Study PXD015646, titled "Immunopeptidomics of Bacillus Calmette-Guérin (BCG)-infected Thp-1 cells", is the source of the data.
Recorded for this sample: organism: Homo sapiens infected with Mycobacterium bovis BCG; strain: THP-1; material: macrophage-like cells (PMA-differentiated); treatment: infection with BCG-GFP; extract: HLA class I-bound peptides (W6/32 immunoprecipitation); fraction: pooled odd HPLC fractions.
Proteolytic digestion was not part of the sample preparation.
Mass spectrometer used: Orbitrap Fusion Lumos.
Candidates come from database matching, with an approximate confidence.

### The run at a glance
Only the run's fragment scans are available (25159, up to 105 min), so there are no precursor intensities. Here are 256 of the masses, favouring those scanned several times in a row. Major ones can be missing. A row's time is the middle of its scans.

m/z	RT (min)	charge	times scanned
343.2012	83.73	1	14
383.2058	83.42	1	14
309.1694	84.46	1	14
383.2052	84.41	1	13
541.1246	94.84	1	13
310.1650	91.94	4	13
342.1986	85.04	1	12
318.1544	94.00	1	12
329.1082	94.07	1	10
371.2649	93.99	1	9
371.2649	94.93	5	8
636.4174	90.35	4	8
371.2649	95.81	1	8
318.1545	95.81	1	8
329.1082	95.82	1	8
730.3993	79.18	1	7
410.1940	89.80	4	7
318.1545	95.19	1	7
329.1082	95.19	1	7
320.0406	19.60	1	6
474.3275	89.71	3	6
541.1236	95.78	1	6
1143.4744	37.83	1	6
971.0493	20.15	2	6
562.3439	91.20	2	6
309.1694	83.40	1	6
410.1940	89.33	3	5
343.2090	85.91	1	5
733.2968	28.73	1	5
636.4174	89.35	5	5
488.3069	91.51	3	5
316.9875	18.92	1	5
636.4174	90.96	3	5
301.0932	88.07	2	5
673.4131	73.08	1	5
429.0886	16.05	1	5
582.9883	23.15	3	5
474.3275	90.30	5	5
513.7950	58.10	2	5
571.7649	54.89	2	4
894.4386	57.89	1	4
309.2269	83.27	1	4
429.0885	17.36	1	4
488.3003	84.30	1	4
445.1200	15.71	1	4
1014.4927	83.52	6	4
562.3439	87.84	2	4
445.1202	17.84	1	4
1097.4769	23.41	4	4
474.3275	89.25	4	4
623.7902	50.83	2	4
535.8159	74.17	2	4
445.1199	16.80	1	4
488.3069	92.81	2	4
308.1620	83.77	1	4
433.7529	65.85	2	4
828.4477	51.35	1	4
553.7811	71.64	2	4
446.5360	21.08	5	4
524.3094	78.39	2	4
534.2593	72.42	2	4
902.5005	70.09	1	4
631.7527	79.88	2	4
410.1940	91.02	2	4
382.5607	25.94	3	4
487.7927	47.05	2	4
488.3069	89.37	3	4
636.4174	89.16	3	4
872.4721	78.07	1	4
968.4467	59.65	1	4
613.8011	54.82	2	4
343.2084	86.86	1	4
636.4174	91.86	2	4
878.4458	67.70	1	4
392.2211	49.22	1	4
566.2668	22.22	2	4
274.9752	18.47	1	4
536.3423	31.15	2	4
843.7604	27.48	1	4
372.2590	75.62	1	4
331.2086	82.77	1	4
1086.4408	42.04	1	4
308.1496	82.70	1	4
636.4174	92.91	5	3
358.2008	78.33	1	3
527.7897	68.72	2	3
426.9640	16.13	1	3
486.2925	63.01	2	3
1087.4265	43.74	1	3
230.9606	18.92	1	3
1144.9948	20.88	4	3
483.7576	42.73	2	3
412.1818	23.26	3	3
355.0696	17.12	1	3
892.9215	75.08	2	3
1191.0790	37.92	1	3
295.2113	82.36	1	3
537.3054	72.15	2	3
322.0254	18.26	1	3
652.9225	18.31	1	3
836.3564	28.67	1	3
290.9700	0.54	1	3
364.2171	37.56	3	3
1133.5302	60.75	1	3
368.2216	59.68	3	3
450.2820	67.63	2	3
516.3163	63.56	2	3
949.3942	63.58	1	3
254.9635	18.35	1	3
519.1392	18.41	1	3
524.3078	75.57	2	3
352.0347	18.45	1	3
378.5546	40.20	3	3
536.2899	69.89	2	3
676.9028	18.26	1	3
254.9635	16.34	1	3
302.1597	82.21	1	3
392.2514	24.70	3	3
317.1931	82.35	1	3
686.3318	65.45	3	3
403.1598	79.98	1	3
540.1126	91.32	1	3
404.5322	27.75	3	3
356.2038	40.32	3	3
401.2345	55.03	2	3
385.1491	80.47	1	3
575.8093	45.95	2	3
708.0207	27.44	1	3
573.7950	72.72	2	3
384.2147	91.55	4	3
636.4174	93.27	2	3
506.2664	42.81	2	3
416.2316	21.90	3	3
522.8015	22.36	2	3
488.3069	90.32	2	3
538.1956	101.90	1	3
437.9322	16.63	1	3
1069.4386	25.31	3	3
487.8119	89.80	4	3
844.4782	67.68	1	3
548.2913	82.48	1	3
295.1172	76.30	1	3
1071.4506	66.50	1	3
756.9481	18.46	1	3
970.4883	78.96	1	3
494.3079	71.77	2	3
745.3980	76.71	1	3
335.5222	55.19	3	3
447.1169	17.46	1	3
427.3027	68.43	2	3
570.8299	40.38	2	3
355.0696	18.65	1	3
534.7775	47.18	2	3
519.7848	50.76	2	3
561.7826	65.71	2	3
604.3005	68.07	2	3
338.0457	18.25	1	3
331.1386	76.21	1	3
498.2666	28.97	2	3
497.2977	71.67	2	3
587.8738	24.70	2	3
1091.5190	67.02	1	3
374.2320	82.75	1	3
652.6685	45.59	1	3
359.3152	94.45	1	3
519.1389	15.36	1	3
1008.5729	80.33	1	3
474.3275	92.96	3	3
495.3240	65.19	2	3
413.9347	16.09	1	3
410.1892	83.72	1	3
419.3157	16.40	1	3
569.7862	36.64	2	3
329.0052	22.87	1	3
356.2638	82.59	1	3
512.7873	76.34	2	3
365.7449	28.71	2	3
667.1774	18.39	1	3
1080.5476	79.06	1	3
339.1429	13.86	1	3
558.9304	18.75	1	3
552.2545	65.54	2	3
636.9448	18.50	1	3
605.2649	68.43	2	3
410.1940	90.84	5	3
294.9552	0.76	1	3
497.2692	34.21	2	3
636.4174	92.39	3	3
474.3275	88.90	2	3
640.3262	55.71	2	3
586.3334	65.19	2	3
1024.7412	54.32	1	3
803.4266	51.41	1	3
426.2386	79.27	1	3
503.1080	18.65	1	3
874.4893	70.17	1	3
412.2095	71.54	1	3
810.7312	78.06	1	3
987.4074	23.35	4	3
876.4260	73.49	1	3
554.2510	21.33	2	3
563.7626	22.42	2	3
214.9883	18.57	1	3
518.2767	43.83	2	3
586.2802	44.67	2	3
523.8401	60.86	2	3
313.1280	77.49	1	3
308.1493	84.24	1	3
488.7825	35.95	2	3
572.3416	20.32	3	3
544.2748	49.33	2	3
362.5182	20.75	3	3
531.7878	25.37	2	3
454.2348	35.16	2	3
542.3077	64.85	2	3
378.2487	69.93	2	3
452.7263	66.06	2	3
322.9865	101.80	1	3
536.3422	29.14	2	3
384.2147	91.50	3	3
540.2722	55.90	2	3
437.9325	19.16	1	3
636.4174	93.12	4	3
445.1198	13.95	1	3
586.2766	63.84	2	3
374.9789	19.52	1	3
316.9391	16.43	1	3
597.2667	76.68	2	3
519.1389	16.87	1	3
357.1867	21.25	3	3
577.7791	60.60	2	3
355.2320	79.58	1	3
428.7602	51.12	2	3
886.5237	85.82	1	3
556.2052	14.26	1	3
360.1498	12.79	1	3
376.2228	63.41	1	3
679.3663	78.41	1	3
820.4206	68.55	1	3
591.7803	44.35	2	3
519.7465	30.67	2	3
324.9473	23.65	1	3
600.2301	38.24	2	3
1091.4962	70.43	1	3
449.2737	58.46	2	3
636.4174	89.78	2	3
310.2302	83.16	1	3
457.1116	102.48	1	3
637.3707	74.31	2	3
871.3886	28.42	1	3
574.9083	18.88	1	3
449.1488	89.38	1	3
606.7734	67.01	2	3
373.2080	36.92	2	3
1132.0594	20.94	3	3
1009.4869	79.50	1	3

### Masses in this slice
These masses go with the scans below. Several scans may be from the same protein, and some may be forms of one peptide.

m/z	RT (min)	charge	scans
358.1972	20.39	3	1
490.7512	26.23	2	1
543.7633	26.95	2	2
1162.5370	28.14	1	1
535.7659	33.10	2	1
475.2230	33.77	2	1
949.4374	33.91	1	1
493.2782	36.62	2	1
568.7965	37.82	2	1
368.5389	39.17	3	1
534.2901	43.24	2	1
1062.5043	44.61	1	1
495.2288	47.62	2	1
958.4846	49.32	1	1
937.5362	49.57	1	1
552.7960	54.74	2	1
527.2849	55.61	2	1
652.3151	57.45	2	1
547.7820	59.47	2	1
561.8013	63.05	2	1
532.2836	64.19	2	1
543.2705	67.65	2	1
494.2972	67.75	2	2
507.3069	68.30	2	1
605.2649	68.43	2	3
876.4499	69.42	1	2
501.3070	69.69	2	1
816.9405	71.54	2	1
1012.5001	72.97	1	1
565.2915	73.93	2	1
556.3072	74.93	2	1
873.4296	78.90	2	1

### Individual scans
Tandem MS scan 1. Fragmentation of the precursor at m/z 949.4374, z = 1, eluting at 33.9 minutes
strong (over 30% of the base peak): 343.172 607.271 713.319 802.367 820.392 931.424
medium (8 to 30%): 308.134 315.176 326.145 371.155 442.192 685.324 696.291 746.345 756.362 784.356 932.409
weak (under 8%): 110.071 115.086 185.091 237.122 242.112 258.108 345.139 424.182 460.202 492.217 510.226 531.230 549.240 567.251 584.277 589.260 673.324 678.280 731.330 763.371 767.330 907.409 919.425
Assignment: EGRPSGEAF 0.99
Labelled peaks: y_2 = 237.122, y_6 = 607.271, y_7 = 763.371, y_8 = 820.392, b_3 = 343.172, b_6 = 584.277, b_7 = 713.319, b_8 = 784.356, y_6-H2O = 589.260, y_7-NH3 = 746.345, b_6-NH3 = 567.251, b_7-NH3 = 696.291, b_8-NH3 = 767.330, a_3 = 315.176, a_7 = 685.324, a_8 = 756.362, prec-H2O = 931.424, prec-NH3 = 932.409, internal PS = 185.091, internal PSG = 242.112, internal GEA = 258.108, internal SGEA = 345.139, internal PSGE = 371.155, internal PSGEA = 442.192

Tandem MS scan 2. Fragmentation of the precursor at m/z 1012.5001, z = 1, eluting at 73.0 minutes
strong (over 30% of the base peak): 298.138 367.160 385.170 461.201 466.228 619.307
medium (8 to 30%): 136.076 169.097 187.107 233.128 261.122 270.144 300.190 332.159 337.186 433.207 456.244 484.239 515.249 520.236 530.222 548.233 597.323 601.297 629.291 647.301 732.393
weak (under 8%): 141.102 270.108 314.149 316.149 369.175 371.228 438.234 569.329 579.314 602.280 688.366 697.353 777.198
Assignment: YPAESVLAY 0.98
Labelled peaks: b_2 = 261.122, b_3 = 332.159, b_4 = 461.201, b_5 = 548.233, b_6 = 647.301, b_5-H2O = 530.222, b_6-H2O = 629.291, a_2 = 233.128, a_4 = 433.207, a_5 = 520.236, a_6 = 619.307, internal PAE = 298.138, internal SVL = 300.190, internal ESV = 316.149, internal SVLA = 371.228, internal PAES = 385.170, internal PAESV = 484.239, internal PAESVL = 597.323, immonium Y = 136.076

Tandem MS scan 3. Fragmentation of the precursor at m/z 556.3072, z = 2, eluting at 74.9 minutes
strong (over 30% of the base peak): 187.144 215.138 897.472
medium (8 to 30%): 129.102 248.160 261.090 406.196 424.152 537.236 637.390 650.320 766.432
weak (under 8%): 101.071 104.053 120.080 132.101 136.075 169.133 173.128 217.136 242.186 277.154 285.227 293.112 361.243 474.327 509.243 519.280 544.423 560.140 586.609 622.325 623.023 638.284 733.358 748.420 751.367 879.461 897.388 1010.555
Assignment: TLMEYLIKT 0.99
Labelled peaks: y_2 = 248.160, y_3 = 361.243, y_4 = 474.327, y_5 = 637.390, y_6 = 766.432, y_7 = 897.472, y_8 = 1010.555, b_2 = 215.138, b_5 = 638.284, b_6 = 751.367, y_6-H2O = 748.420, y_7-H2O = 879.461, b_6-H2O = 733.358, a_2 = 187.144, internal IK = 242.186, internal ME = 261.090, internal YL = 277.154, internal EY = 293.112, internal EYL = 406.196, internal MEY = 424.152, internal EYLI = 519.280, internal LMEY = 537.236, immonium M = 104.053, immonium Y = 136.075

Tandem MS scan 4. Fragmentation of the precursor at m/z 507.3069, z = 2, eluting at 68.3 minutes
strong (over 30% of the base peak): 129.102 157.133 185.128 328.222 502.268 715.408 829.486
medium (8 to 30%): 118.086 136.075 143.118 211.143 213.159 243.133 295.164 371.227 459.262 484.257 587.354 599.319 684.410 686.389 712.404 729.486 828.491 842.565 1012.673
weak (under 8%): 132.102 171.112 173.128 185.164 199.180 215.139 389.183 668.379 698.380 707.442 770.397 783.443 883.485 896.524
Assignment: AILEKMPLV 0.99
Labelled peaks: y_1 = 118.086, y_3 = 328.222, y_4 = 459.262, y_5 = 587.354, y_7 = 829.486, b_2 = 185.128, b_6 = 686.389, b_7 = 783.443, b_8 = 896.524, y_2-H2O = 213.159, b_6-H2O = 668.379, a_2 = 157.133, internal PL = 211.143, internal LE-CO = 215.139, internal LE = 243.133, internal LEK = 371.227, internal EKM = 389.183, internal LEKM = 502.268

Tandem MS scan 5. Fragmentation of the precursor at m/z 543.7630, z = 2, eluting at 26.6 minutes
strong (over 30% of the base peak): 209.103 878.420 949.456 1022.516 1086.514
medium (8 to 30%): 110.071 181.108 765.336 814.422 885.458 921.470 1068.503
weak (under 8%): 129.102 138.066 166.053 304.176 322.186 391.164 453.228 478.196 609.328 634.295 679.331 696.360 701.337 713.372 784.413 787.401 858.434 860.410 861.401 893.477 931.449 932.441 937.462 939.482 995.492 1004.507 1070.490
Assignment: HAIMRSPQM(ox) 0.99
Labelled peaks: y_1 = 166.053, y_3 = 391.164, y_4 = 478.196, y_5 = 634.295, y_6 = 765.336, y_7 = 878.420, y_8 = 949.456, b_2 = 209.103, b_3 = 322.186, b_4 = 453.228, b_5 = 609.328, b_6 = 696.360, b_8 = 921.470, y_6-CH4SO = 701.337, y_7-CH4SO = 814.422, y_7-H2O = 860.410, y_7-NH3 = 861.401, y_8-CH4SO = 885.458, y_8-H2O = 931.449, b_3-H2O = 304.176, b_6-NH3 = 679.331, a_2 = 181.108, a_8 = 893.477, prec = 1086.514, immonium H = 110.071

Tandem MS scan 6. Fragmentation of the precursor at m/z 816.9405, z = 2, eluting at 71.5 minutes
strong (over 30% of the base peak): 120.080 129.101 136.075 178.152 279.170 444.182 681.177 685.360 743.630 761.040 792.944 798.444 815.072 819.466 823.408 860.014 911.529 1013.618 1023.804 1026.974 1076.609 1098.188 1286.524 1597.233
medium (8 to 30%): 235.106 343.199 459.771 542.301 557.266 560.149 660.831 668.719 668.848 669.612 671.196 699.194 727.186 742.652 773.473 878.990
Assignment: NSNQIKILGNQGSFL 0.90
Labelled peaks: y_2 = 279.170, y_10 = 1076.609, b_4 = 444.182, b_5 = 557.266, b_6 = 685.360, b_7 = 798.444, b_8 = 911.529, b_13-H2O 2+ = 668.848, immonium F = 120.080

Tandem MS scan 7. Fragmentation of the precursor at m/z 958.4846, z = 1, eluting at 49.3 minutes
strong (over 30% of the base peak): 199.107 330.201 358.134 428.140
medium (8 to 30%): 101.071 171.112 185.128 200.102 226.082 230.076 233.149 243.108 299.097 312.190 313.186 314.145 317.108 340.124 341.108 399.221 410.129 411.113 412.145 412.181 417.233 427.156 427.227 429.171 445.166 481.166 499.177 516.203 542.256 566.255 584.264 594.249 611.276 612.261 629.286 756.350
Assignment: IAQNDSPTL 0.99
Labelled peaks: y_2 = 233.149, y_3 = 330.201, y_4 = 417.233, b_2 = 185.128, b_3 = 313.186, b_4 = 427.227, b_5 = 542.256, b_6 = 629.286, y_3-H2O = 312.190, y_4-H2O = 399.221, y_7-H2O = 756.350, b_6-H2O = 611.276, b_6-NH3 = 612.261, internal NDS-H2O = 299.097, internal AQN = 314.145, internal NDS = 317.108, internal QND = 358.134, internal AQND = 429.171, internal QNDS = 445.166, immonium Q = 101.071

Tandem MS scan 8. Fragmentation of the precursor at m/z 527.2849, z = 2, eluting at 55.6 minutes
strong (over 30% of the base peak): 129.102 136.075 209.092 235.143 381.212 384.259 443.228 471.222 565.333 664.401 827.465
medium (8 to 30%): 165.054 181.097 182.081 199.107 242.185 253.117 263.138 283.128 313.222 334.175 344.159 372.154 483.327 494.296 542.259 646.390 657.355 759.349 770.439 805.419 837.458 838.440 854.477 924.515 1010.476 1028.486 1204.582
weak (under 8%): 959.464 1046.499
Assignment: EPYVAIKAY 0.99
Labelled peaks: y_1 = 182.081, y_2 = 253.117, y_3 = 381.212, y_4 = 494.296, y_5 = 565.333, y_6 = 664.401, y_7 = 827.465, y_8 = 924.515, b_2-H2O = 209.092, b_3-H2O = 372.154, b_4-H2O = 471.222, b_5-H2O = 542.259, b_8-H2O = 854.477, a_2 = 199.107, internal YV-CO = 235.143, internal IK = 242.185, internal YV = 263.138, internal AIK = 313.222, internal YVA = 334.175, internal AIKA = 384.259, immonium Y = 136.075

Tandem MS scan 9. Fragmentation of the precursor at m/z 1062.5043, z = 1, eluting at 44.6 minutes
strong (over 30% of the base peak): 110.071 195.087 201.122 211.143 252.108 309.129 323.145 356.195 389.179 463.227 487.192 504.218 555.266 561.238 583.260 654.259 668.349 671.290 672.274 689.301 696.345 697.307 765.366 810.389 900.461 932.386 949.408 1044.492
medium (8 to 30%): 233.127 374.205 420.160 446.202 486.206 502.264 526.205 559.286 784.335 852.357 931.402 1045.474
Assignment: LPYQGHNSF 0.99
Labelled peaks: y_4 = 504.218, y_5 = 561.238, y_6 = 689.301, y_7 = 852.357, y_8 = 949.408, b_2 = 211.143, b_3 = 374.205, b_4 = 502.264, b_5 = 559.286, b_6 = 696.345, b_7 = 810.389, y_4-H2O = 486.206, y_4-NH3 = 487.192, y_6-H2O = 671.290, y_6-NH3 = 672.274, y_8-H2O = 931.402, y_8-NH3 = 932.386, a_6 = 668.349, prec-H2O = 1044.492, prec-NH3 = 1045.474, internal GH = 195.087, internal HN = 252.108, internal GHN = 309.129, internal QGH = 323.145, internal PYQ = 389.179, internal PYQG = 446.202, internal PYQGH = 583.260, internal PYQGHN = 697.307, immonium H = 110.071

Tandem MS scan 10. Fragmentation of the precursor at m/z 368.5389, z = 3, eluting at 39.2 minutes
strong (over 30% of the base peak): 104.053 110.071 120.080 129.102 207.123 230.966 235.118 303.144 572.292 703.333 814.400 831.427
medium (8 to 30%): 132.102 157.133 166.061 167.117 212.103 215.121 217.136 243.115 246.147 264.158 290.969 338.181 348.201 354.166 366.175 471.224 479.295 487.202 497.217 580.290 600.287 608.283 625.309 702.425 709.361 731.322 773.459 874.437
Assignment: KMLDHPHII 0.90
Labelled peaks: y_1 = 132.102, y_4 = 479.295, b_5 = 625.309, b_2-NH3 = 243.115, b_4-NH3 = 471.224, b_5-NH3 = 608.283, internal PHI = 348.201, internal LDH = 366.175, internal DHPH = 487.202, internal MLDH = 497.217, immonium M = 104.053, immonium H = 110.071

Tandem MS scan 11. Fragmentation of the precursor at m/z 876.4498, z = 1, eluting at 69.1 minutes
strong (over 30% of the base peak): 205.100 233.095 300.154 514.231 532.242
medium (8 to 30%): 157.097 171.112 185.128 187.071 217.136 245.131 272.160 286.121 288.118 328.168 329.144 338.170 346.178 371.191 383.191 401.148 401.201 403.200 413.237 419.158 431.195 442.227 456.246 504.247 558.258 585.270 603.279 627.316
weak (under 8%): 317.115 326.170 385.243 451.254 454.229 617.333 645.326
Assignment: MTIGELAAA 0.55; alternatively TMIGEIAAA 0.35
Another sequence also explains some of the peaks.
Labelled peaks, taking the likeliest candidate: b_2 = 233.095, b_3 = 346.178, b_4 = 403.200, b_5 = 532.242, b_6 = 645.326, y_5-H2O = 456.246, b_5-H2O = 514.231, b_6-H2O = 627.316, a_2 = 205.100, a_5 = 504.247, a_6 = 617.333, internal TIG = 272.160, internal IGE = 300.154, internal GELA = 371.191, internal TIGE = 401.201, internal IGEL = 413.237

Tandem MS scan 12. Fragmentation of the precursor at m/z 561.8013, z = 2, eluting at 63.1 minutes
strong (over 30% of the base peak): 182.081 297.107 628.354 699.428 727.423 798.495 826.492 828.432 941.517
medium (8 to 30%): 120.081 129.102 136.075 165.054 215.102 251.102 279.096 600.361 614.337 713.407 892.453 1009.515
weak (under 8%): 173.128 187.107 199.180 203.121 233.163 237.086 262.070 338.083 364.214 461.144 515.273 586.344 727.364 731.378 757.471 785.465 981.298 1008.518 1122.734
Assignment: LPRNFVVDY 0.99
Labelled peaks: y_1 = 182.081, y_2 = 297.107, y_8 = 1009.515, b_5 = 628.354, b_6 = 727.423, b_6 2+ = 364.214, b_7 = 826.492, b_8 = 941.517, y_2-H2O = 279.096, a_5 = 600.361, a_6 = 699.428, a_7 = 798.495, internal VD-CO = 187.107, internal VD = 215.102, internal PRNF = 515.273, internal PRNFV = 614.337, internal PRNFVV = 713.407, immonium F = 120.081, immonium Y = 136.075

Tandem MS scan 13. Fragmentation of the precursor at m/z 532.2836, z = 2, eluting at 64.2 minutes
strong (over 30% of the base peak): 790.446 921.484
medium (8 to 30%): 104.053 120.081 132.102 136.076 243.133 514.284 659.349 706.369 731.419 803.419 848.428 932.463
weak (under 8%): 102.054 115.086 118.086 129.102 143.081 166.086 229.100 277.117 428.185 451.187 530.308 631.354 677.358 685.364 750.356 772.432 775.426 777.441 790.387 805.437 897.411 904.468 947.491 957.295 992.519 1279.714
Assignment: AAMPRIYEL 0.99
Labelled peaks: y_1 = 132.102, y_6 = 790.446, y_7 = 921.484, y_8 = 992.519, b_2 = 143.081, b_7 = 803.419, b_8 = 932.463, y_2-H2O = 243.133, y_6-H2O = 772.432, a_2 = 115.086, a_7 = 775.426, a_8 = 904.468, internal MP = 229.100, internal PRIY = 530.308, internal PRIYE = 659.349, immonium E = 102.054, immonium M = 104.053, immonium Y = 136.076

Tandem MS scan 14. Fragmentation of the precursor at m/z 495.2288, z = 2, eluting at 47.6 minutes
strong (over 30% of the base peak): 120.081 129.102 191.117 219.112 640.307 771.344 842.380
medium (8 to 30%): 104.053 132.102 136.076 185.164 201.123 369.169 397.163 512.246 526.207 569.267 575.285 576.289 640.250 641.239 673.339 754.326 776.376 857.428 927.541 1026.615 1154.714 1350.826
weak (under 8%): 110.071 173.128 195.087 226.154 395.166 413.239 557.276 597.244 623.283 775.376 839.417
Assignment: FAMAGHENL 0.99
Labelled peaks: y_1 = 132.102, y_4 = 512.246, y_5 = 569.267, y_6 = 640.307, y_7 = 771.344, y_8 = 842.380, b_2 = 219.112, y_6-NH3 = 623.283, a_2 = 191.117, internal GH = 195.087, internal AGHE = 395.166, internal MAGH = 397.163, immonium M = 104.053, immonium H = 110.071, immonium F = 120.081

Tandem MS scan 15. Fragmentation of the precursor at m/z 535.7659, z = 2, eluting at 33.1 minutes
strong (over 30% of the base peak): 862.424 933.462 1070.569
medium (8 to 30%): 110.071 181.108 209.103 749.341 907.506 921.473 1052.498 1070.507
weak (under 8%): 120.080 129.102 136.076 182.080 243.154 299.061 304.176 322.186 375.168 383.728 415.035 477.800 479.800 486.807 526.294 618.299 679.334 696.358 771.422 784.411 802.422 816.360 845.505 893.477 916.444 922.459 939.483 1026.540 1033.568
Relative to scan 5, the neutral mass is about 15.99 Da lighter. Recurring here: that scan's b_2, b_3, b_6 and b_8. Moved by the same mass: that scan's y_3 to 375.168, y_5 to 618.299, y_6 to 749.341, y_7 to 862.424, y_8 to 933.462.
Assignment: HAIMRSPQM 0.99
Labelled peaks: y_3 = 375.168, y_5 = 618.299, y_6 = 749.341, y_7 = 862.424, y_8 = 933.462, b_2 = 209.103, b_3 = 322.186, b_6 = 696.358, b_8 = 921.473, b_3-H2O = 304.176, b_6-NH3 = 679.334, a_2 = 181.108, a_8 = 893.477, immonium H = 110.071

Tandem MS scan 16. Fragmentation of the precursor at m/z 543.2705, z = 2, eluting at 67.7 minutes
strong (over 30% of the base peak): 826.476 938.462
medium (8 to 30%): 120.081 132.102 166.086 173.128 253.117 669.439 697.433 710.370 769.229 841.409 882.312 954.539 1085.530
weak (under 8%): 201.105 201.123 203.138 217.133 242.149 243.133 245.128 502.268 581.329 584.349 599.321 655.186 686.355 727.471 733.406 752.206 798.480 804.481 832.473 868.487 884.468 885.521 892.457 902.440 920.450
Assignment: FPMEKLSSF 0.99
Labelled peaks: y_1 = 166.086, y_2 = 253.117, y_5 = 581.329, y_6 = 710.370, y_7 = 841.409, y_8 = 938.462, b_2 = 245.128, b_8 = 920.450, b_8-H2O = 902.440, a_2 = 217.133, a_8 = 892.457, prec = 1085.530, internal LS-CO = 173.128, internal LS = 201.123, internal MEKL = 502.268, internal PMEKL = 599.321, internal PMEKLS = 686.355, immonium F = 120.081

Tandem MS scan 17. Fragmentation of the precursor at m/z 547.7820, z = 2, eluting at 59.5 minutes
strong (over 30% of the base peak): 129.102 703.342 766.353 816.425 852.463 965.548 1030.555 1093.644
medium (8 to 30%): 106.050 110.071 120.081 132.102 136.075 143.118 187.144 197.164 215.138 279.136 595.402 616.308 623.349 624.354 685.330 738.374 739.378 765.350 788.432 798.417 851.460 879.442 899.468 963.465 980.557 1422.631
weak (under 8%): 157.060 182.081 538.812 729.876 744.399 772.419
Assignment: KLMNESLM(ox)L 0.90
Labelled peaks: y_1 = 132.102, y_2 = 279.136, b_5 = 616.308, b_6 = 703.342, b_7 = 816.425, b_8 = 963.465, y_2-CH4SO = 215.138, b_6-H2O = 685.330, b_7-H2O = 798.417, b_8-CH4SO = 899.468, a_7 = 788.432

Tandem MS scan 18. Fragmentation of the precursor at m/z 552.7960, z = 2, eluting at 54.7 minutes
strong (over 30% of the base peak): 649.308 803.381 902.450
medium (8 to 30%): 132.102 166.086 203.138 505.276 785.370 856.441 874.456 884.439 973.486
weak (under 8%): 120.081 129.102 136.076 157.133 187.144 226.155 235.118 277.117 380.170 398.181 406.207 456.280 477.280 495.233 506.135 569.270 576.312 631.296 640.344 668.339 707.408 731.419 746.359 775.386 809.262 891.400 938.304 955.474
Assignment: HPYPPGPGVAL 0.99
Labelled peaks: y_1 = 132.102, y_2 = 203.138, y_5 = 456.280, y_8 = 707.408, b_2 = 235.118, b_3 = 398.181, b_4 = 495.233, b_6 = 649.308, b_7 = 746.359, b_8 = 803.381, b_9 = 902.450, b_10 = 973.486, b_3-H2O = 380.170, b_6-H2O = 631.296, b_8-H2O = 785.370, b_9-H2O = 884.439, b_10-H2O = 955.474, a_8 = 775.386, a_9 = 874.456, internal PPGPG = 406.207, internal PPGPGV = 505.276, immonium Y = 136.076

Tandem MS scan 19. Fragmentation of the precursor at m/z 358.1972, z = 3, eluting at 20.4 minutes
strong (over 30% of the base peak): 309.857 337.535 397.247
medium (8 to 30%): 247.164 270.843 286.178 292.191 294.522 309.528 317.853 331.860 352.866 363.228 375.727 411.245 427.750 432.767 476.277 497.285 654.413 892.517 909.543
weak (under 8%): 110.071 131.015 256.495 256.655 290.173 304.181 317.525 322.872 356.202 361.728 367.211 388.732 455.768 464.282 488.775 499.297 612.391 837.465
Assignment: no confident match

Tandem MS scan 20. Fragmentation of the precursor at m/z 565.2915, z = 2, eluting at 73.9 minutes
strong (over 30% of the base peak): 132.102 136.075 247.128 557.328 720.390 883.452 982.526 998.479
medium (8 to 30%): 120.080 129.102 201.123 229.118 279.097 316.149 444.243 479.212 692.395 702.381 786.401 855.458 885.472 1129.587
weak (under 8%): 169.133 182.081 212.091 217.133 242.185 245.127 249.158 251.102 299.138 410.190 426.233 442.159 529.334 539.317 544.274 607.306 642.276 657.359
Assignment: KLSDLYYDI 0.99
Labelled peaks: y_1 = 132.102, y_2 = 247.128, y_3 = 410.190, b_2 = 242.185, b_4 = 444.243, b_5 = 557.328, b_6 = 720.390, b_7 = 883.452, b_8 = 998.479, y_2-H2O = 229.118, b_4-H2O = 426.233, b_5-H2O = 539.317, b_6-H2O = 702.381, a_5 = 529.334, a_6 = 692.395, a_7 = 855.458, internal LS = 201.123, internal YD-CO = 251.102, internal YD = 279.097, internal LSD = 316.149, internal YYD = 442.159, internal SDLY = 479.212, immonium Y = 136.075
Probable second peptide in the scan: FPVEIKSFY, charge 2, m/z 565.30; its peaks: y_1 = 182.081, b_2 = 245.127, y_4 = 544.274, y_5 = 657.359, y_6 = 786.401, y_7 = 885.472, y_8 = 982.526

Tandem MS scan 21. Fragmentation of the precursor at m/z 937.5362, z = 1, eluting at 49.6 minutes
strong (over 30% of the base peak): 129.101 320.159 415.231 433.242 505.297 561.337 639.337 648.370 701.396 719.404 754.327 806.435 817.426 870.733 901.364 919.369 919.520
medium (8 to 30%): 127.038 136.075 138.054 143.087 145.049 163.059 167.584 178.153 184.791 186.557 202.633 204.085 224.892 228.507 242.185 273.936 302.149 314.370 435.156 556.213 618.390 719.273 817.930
Assignment: FATIKSASL 0.99
Labelled peaks: y_5 = 505.297, b_3 = 320.159, b_4 = 433.242, b_5 = 561.337, b_6 = 648.370, b_7 = 719.404, b_8 = 806.435, b_4-H2O = 415.231, b_7-H2O = 701.396, prec-H2O = 919.520, internal IK = 242.185

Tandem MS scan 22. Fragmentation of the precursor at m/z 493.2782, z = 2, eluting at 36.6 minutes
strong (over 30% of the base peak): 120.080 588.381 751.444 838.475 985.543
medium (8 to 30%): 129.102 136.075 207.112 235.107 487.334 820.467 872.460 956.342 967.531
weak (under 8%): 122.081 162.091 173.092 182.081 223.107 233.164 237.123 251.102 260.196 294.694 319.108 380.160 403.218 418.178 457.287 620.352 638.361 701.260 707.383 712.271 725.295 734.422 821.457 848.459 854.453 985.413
Assignment: FSYTARKL 0.99
Labelled peaks: y_2 = 260.196, y_4 = 487.334, y_5 = 588.381, y_5 2+ = 294.694, y_6 = 751.444, y_7 = 838.475, b_2 = 235.107, b_7 = 854.453, y_6-NH3 = 734.422, y_7-H2O = 820.467, b_3-H2O = 380.160, a_2 = 207.112, prec = 985.543, internal TA = 173.092, internal SY-CO = 223.107, internal SY = 251.102, internal TARK = 457.287, immonium F = 120.080, immonium Y = 136.075

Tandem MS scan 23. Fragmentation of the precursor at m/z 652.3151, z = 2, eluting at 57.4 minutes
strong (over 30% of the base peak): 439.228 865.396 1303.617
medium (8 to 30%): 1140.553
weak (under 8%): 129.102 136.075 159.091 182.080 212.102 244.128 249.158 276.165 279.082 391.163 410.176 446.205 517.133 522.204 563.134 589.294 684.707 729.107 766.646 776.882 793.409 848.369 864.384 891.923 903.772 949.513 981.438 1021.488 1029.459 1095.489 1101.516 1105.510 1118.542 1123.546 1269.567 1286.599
Assignment: no confident match

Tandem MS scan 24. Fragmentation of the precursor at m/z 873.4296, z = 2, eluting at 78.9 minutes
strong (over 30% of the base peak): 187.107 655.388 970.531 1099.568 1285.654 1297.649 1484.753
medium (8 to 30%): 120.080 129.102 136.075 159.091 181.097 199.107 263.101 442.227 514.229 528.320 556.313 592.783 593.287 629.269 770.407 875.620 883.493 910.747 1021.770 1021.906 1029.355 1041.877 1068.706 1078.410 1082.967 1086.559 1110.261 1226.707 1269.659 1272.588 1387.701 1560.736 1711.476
Assignment: FDPTWESLDARQLPA 0.99
Labelled peaks: y_2 = 187.107, y_6 = 655.388, y_7 = 770.407, y_8 = 883.493, y_9 = 970.531, y_10 = 1099.568, y_11 = 1285.654, b_2 = 263.101, b_5-H2O = 629.269, internal PT-H2O = 181.097, internal PT = 199.107, internal PTWE = 514.229, immonium F = 120.080, immonium W = 159.091

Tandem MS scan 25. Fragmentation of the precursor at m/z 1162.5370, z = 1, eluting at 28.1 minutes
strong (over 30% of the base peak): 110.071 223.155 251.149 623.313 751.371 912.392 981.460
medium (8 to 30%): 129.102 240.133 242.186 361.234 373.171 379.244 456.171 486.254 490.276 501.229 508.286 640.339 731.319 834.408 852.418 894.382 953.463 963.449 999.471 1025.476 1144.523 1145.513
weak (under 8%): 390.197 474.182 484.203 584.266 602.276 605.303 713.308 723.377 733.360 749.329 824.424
Assignment: HLKEDQTEY 0.99
Labelled peaks: y_7 = 912.392, y_8 = 1025.476, b_2 = 251.149, b_3 = 379.244, b_4 = 508.286, b_5 = 623.313, b_6 = 751.371, b_7 = 852.418, b_8 = 981.460, y_7-H2O = 894.382, b_4-H2O = 490.276, b_5-H2O = 605.303, b_6-H2O = 733.360, b_7-H2O = 834.408, b_8-H2O = 963.449, a_2 = 223.155, a_6 = 723.377, a_7 = 824.424, a_8 = 953.463, prec-H2O = 1144.523, prec-NH3 = 1145.513, internal LK = 242.186, internal KED = 373.171, internal EDQT = 474.182, internal LKED = 486.254, internal KEDQ = 501.229, immonium H = 110.071

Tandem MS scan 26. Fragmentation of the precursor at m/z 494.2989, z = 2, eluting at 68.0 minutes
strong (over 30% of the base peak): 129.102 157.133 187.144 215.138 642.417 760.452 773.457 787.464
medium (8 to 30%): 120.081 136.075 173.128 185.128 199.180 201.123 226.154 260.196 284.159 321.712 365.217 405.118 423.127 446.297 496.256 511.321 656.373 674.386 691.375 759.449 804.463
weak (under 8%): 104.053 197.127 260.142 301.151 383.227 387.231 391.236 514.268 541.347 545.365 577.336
Assignment: TLMPVSVKL 0.99
Labelled peaks: y_2 = 260.196, y_4 = 446.297, y_5 = 545.365, y_6 = 642.417, y_6 2+ = 321.712, y_7 = 773.457, y_7 2+ = 387.231, b_2 = 215.138, b_2-H2O = 197.127, a_2 = 187.144, internal PVS = 284.159, internal PVSV = 383.227, internal PVSVK = 511.321, immonium M = 104.053

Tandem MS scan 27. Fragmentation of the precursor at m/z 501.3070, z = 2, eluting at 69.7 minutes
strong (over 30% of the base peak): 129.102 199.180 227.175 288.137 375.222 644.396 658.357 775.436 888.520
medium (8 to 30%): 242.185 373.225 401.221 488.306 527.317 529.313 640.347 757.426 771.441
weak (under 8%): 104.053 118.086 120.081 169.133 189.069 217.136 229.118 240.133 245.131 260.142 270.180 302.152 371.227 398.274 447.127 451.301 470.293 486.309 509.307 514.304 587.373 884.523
Assignment: ILMGVLKEV 0.99
Labelled peaks: y_1 = 118.086, y_3 = 375.222, y_4 = 488.306, y_5 = 587.373, y_6 = 644.396, y_7 = 775.436, y_8 = 888.520, b_2 = 227.175, b_5 = 514.304, b_8 = 884.523, y_2-H2O = 229.118, y_4-H2O = 470.293, y_7-H2O = 757.426, a_2 = 199.180, a_5 = 486.309, internal MG = 189.069, internal LM-CO = 217.136, internal LK = 242.185, internal LM = 245.131, internal GVL = 270.180, internal MGV = 288.137, internal LMG = 302.152, internal LKE = 371.227, internal GVLK = 398.274, internal LMGV = 401.221, immonium M = 104.053

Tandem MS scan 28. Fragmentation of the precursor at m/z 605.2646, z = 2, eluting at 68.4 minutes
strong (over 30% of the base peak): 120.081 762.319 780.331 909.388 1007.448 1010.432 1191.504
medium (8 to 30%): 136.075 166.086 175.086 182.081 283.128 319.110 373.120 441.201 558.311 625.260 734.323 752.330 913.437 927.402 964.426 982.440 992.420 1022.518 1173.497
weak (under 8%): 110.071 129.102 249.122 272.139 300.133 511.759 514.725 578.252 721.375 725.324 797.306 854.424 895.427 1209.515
Assignment: no confident match

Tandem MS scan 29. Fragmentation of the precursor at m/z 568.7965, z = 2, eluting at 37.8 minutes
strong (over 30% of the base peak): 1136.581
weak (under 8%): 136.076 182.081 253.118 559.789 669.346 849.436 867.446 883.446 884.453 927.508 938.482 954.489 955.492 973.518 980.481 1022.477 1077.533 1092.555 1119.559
Assignment: RPREFPTAY 0.90
Labelled peaks: y_1 = 182.081, y_2 = 253.118, y_8 = 980.481, b_5-NH3 = 669.346, b_7-NH3 = 867.446, b_8-NH3 = 938.482, prec-H2O 2+ = 559.789, prec = 1136.581, immonium Y = 136.076

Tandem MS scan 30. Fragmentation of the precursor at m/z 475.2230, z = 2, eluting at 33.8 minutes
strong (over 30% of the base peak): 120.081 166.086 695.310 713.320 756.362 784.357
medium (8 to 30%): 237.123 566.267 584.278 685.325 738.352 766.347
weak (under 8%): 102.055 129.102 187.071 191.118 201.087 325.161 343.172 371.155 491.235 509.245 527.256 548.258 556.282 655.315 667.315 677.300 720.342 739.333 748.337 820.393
The same neutral mass as scan 1, at another charge and at about the same time. Recurring here: that scan's b_3, b_6, b_7, b_8, y_2 and y_8.
Assignment: EGRPSGEAF 0.99
Labelled peaks: y_1 = 166.086, y_2 = 237.123, y_8 = 820.393, b_2 = 187.071, b_3 = 343.172, b_5 = 527.256, b_6 = 584.278, b_7 = 713.320, b_8 = 784.357, b_3-H2O = 325.161, b_5-H2O = 509.245, b_6-H2O = 566.267, b_7-H2O = 695.310, b_8-H2O = 766.347, a_1 = 102.055, a_6 = 556.282, a_7 = 685.325, a_8 = 756.362, internal EA = 201.087, internal PSGE = 371.155, immonium F = 120.081

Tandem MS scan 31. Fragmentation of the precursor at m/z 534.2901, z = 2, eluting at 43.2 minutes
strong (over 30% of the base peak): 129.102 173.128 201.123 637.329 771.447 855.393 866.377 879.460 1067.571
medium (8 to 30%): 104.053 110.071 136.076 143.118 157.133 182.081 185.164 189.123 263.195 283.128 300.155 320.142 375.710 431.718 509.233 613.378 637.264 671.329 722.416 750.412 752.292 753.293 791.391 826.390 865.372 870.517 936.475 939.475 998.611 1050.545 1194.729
Assignment: KLEEHLEGI 0.99
Labelled peaks: y_2 = 189.123, y_7 = 826.390, y_8 = 939.475, b_5 = 637.329, b_6 = 750.412, b_6 2+ = 375.710, b_7 = 879.460, b_8 = 936.475, y_3-H2O = 300.155, b_7-NH3 2+ = 431.718, a_6 = 722.416, prec = 1067.571, internal LEEH = 509.233, immonium H = 110.071

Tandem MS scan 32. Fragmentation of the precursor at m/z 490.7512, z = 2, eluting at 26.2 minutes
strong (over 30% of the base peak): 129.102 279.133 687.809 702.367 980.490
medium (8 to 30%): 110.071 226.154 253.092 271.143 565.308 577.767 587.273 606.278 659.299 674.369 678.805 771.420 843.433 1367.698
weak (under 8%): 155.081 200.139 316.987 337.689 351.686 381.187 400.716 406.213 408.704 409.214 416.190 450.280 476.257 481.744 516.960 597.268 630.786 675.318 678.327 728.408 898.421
Assignment: HDKLAHPY 0.98
Labelled peaks: y_2 = 279.133, y_3 = 416.190, y_6 = 728.408, y_7 = 843.433, b_2 = 253.092, b_3 = 381.187, b_5 = 565.308, b_6 = 702.367, b_6 2+ = 351.686, b_4-H2O = 476.257, a_6 = 674.369, prec-H2O 2+ = 481.744, prec = 980.490, internal KLAH = 450.280, immonium H = 110.071

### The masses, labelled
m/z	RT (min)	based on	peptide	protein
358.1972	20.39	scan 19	unlabelled	-
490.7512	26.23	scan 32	HDKLAHPY	MROH1
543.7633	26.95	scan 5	HAIMRSPQM(ox)	CTNNB1
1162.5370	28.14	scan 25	HLKEDQTEY	HSP90AB1 (or a close relative)
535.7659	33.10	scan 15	HAIMRSPQM	CTNNB1
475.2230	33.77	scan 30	EGRPSGEAF	HNRNPH1 (or a close relative)
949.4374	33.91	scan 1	EGRPSGEAF	HNRNPH1 (or a close relative)
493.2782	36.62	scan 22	FSYTARKL	CCL4 (or a close relative)
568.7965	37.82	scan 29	RPREFPTAY	THEMIS2 (or a close relative)
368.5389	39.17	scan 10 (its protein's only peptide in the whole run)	KMLDHPHII	SIK2 (rests on one peptide)
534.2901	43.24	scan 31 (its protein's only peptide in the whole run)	KLEEHLEGI	S100A12 (rests on one peptide)
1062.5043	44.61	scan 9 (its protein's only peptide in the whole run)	LPYQGHNSF	TRMT11 (rests on one peptide)
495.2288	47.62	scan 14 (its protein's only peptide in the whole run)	FAMAGHENL	HIVEP2 (rests on one peptide)
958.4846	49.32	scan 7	IAQNDSPTL	TAOK3
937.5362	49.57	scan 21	FATIKSASL	TAOK3
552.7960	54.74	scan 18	HPYPPGPGVAL	PLRG1
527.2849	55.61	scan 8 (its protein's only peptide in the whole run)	EPYVAIKAY	NCF1B (or a close relative) (rests on one peptide)
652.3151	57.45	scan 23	unlabelled	-
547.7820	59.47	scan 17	KLMNESLM(ox)L	FH
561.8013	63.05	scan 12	LPRNFVVDY	CCL4 (or a close relative)
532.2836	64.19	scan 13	AAMPRIYEL	FH
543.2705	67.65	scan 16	FPMEKLSSF	HECTD1
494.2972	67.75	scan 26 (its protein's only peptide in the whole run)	TLMPVSVKL	ZBTB49 (rests on one peptide)
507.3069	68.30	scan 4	AILEKMPLV	AP1G2
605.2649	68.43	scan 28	unlabelled	-
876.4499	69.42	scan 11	MTIGELAAA (uncertain)	-
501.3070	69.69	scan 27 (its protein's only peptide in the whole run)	ILMGVLKEV	DHX15 (rests on one peptide)
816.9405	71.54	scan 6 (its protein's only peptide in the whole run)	NSNQIKILGNQGSFL	CD4 (rests on one peptide)
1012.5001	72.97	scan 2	YPAESVLAY	NQO1
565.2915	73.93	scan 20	KLSDLYYDI	DOCK10
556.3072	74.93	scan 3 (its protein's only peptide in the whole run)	TLMEYLIKT	EPN1 (rests on one peptide)
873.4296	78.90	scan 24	FDPTWESLDARQLPA	FUCA2

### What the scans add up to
- Scans 7 and 21: 2 peptides of Serine/threonine-protein kinase TAO3 (TAOK3, Q9H2K8, Homo sapiens). These scans cover residues 233-241 and 435-443 of its 898 residues.
- Scans 12 and 22: 2 peptides of C-C motif chemokine 4 (CCL4, P13236, Homo sapiens). These scans cover residues 36-51 of its 92 residues. Each could also come from a close relative.
- Scans 13 and 17: 2 peptides of Fumarate hydratase, mitochondrial (FH, P07954, Homo sapiens). These scans cover residues 264-272 and 447-455 of its 510 residues.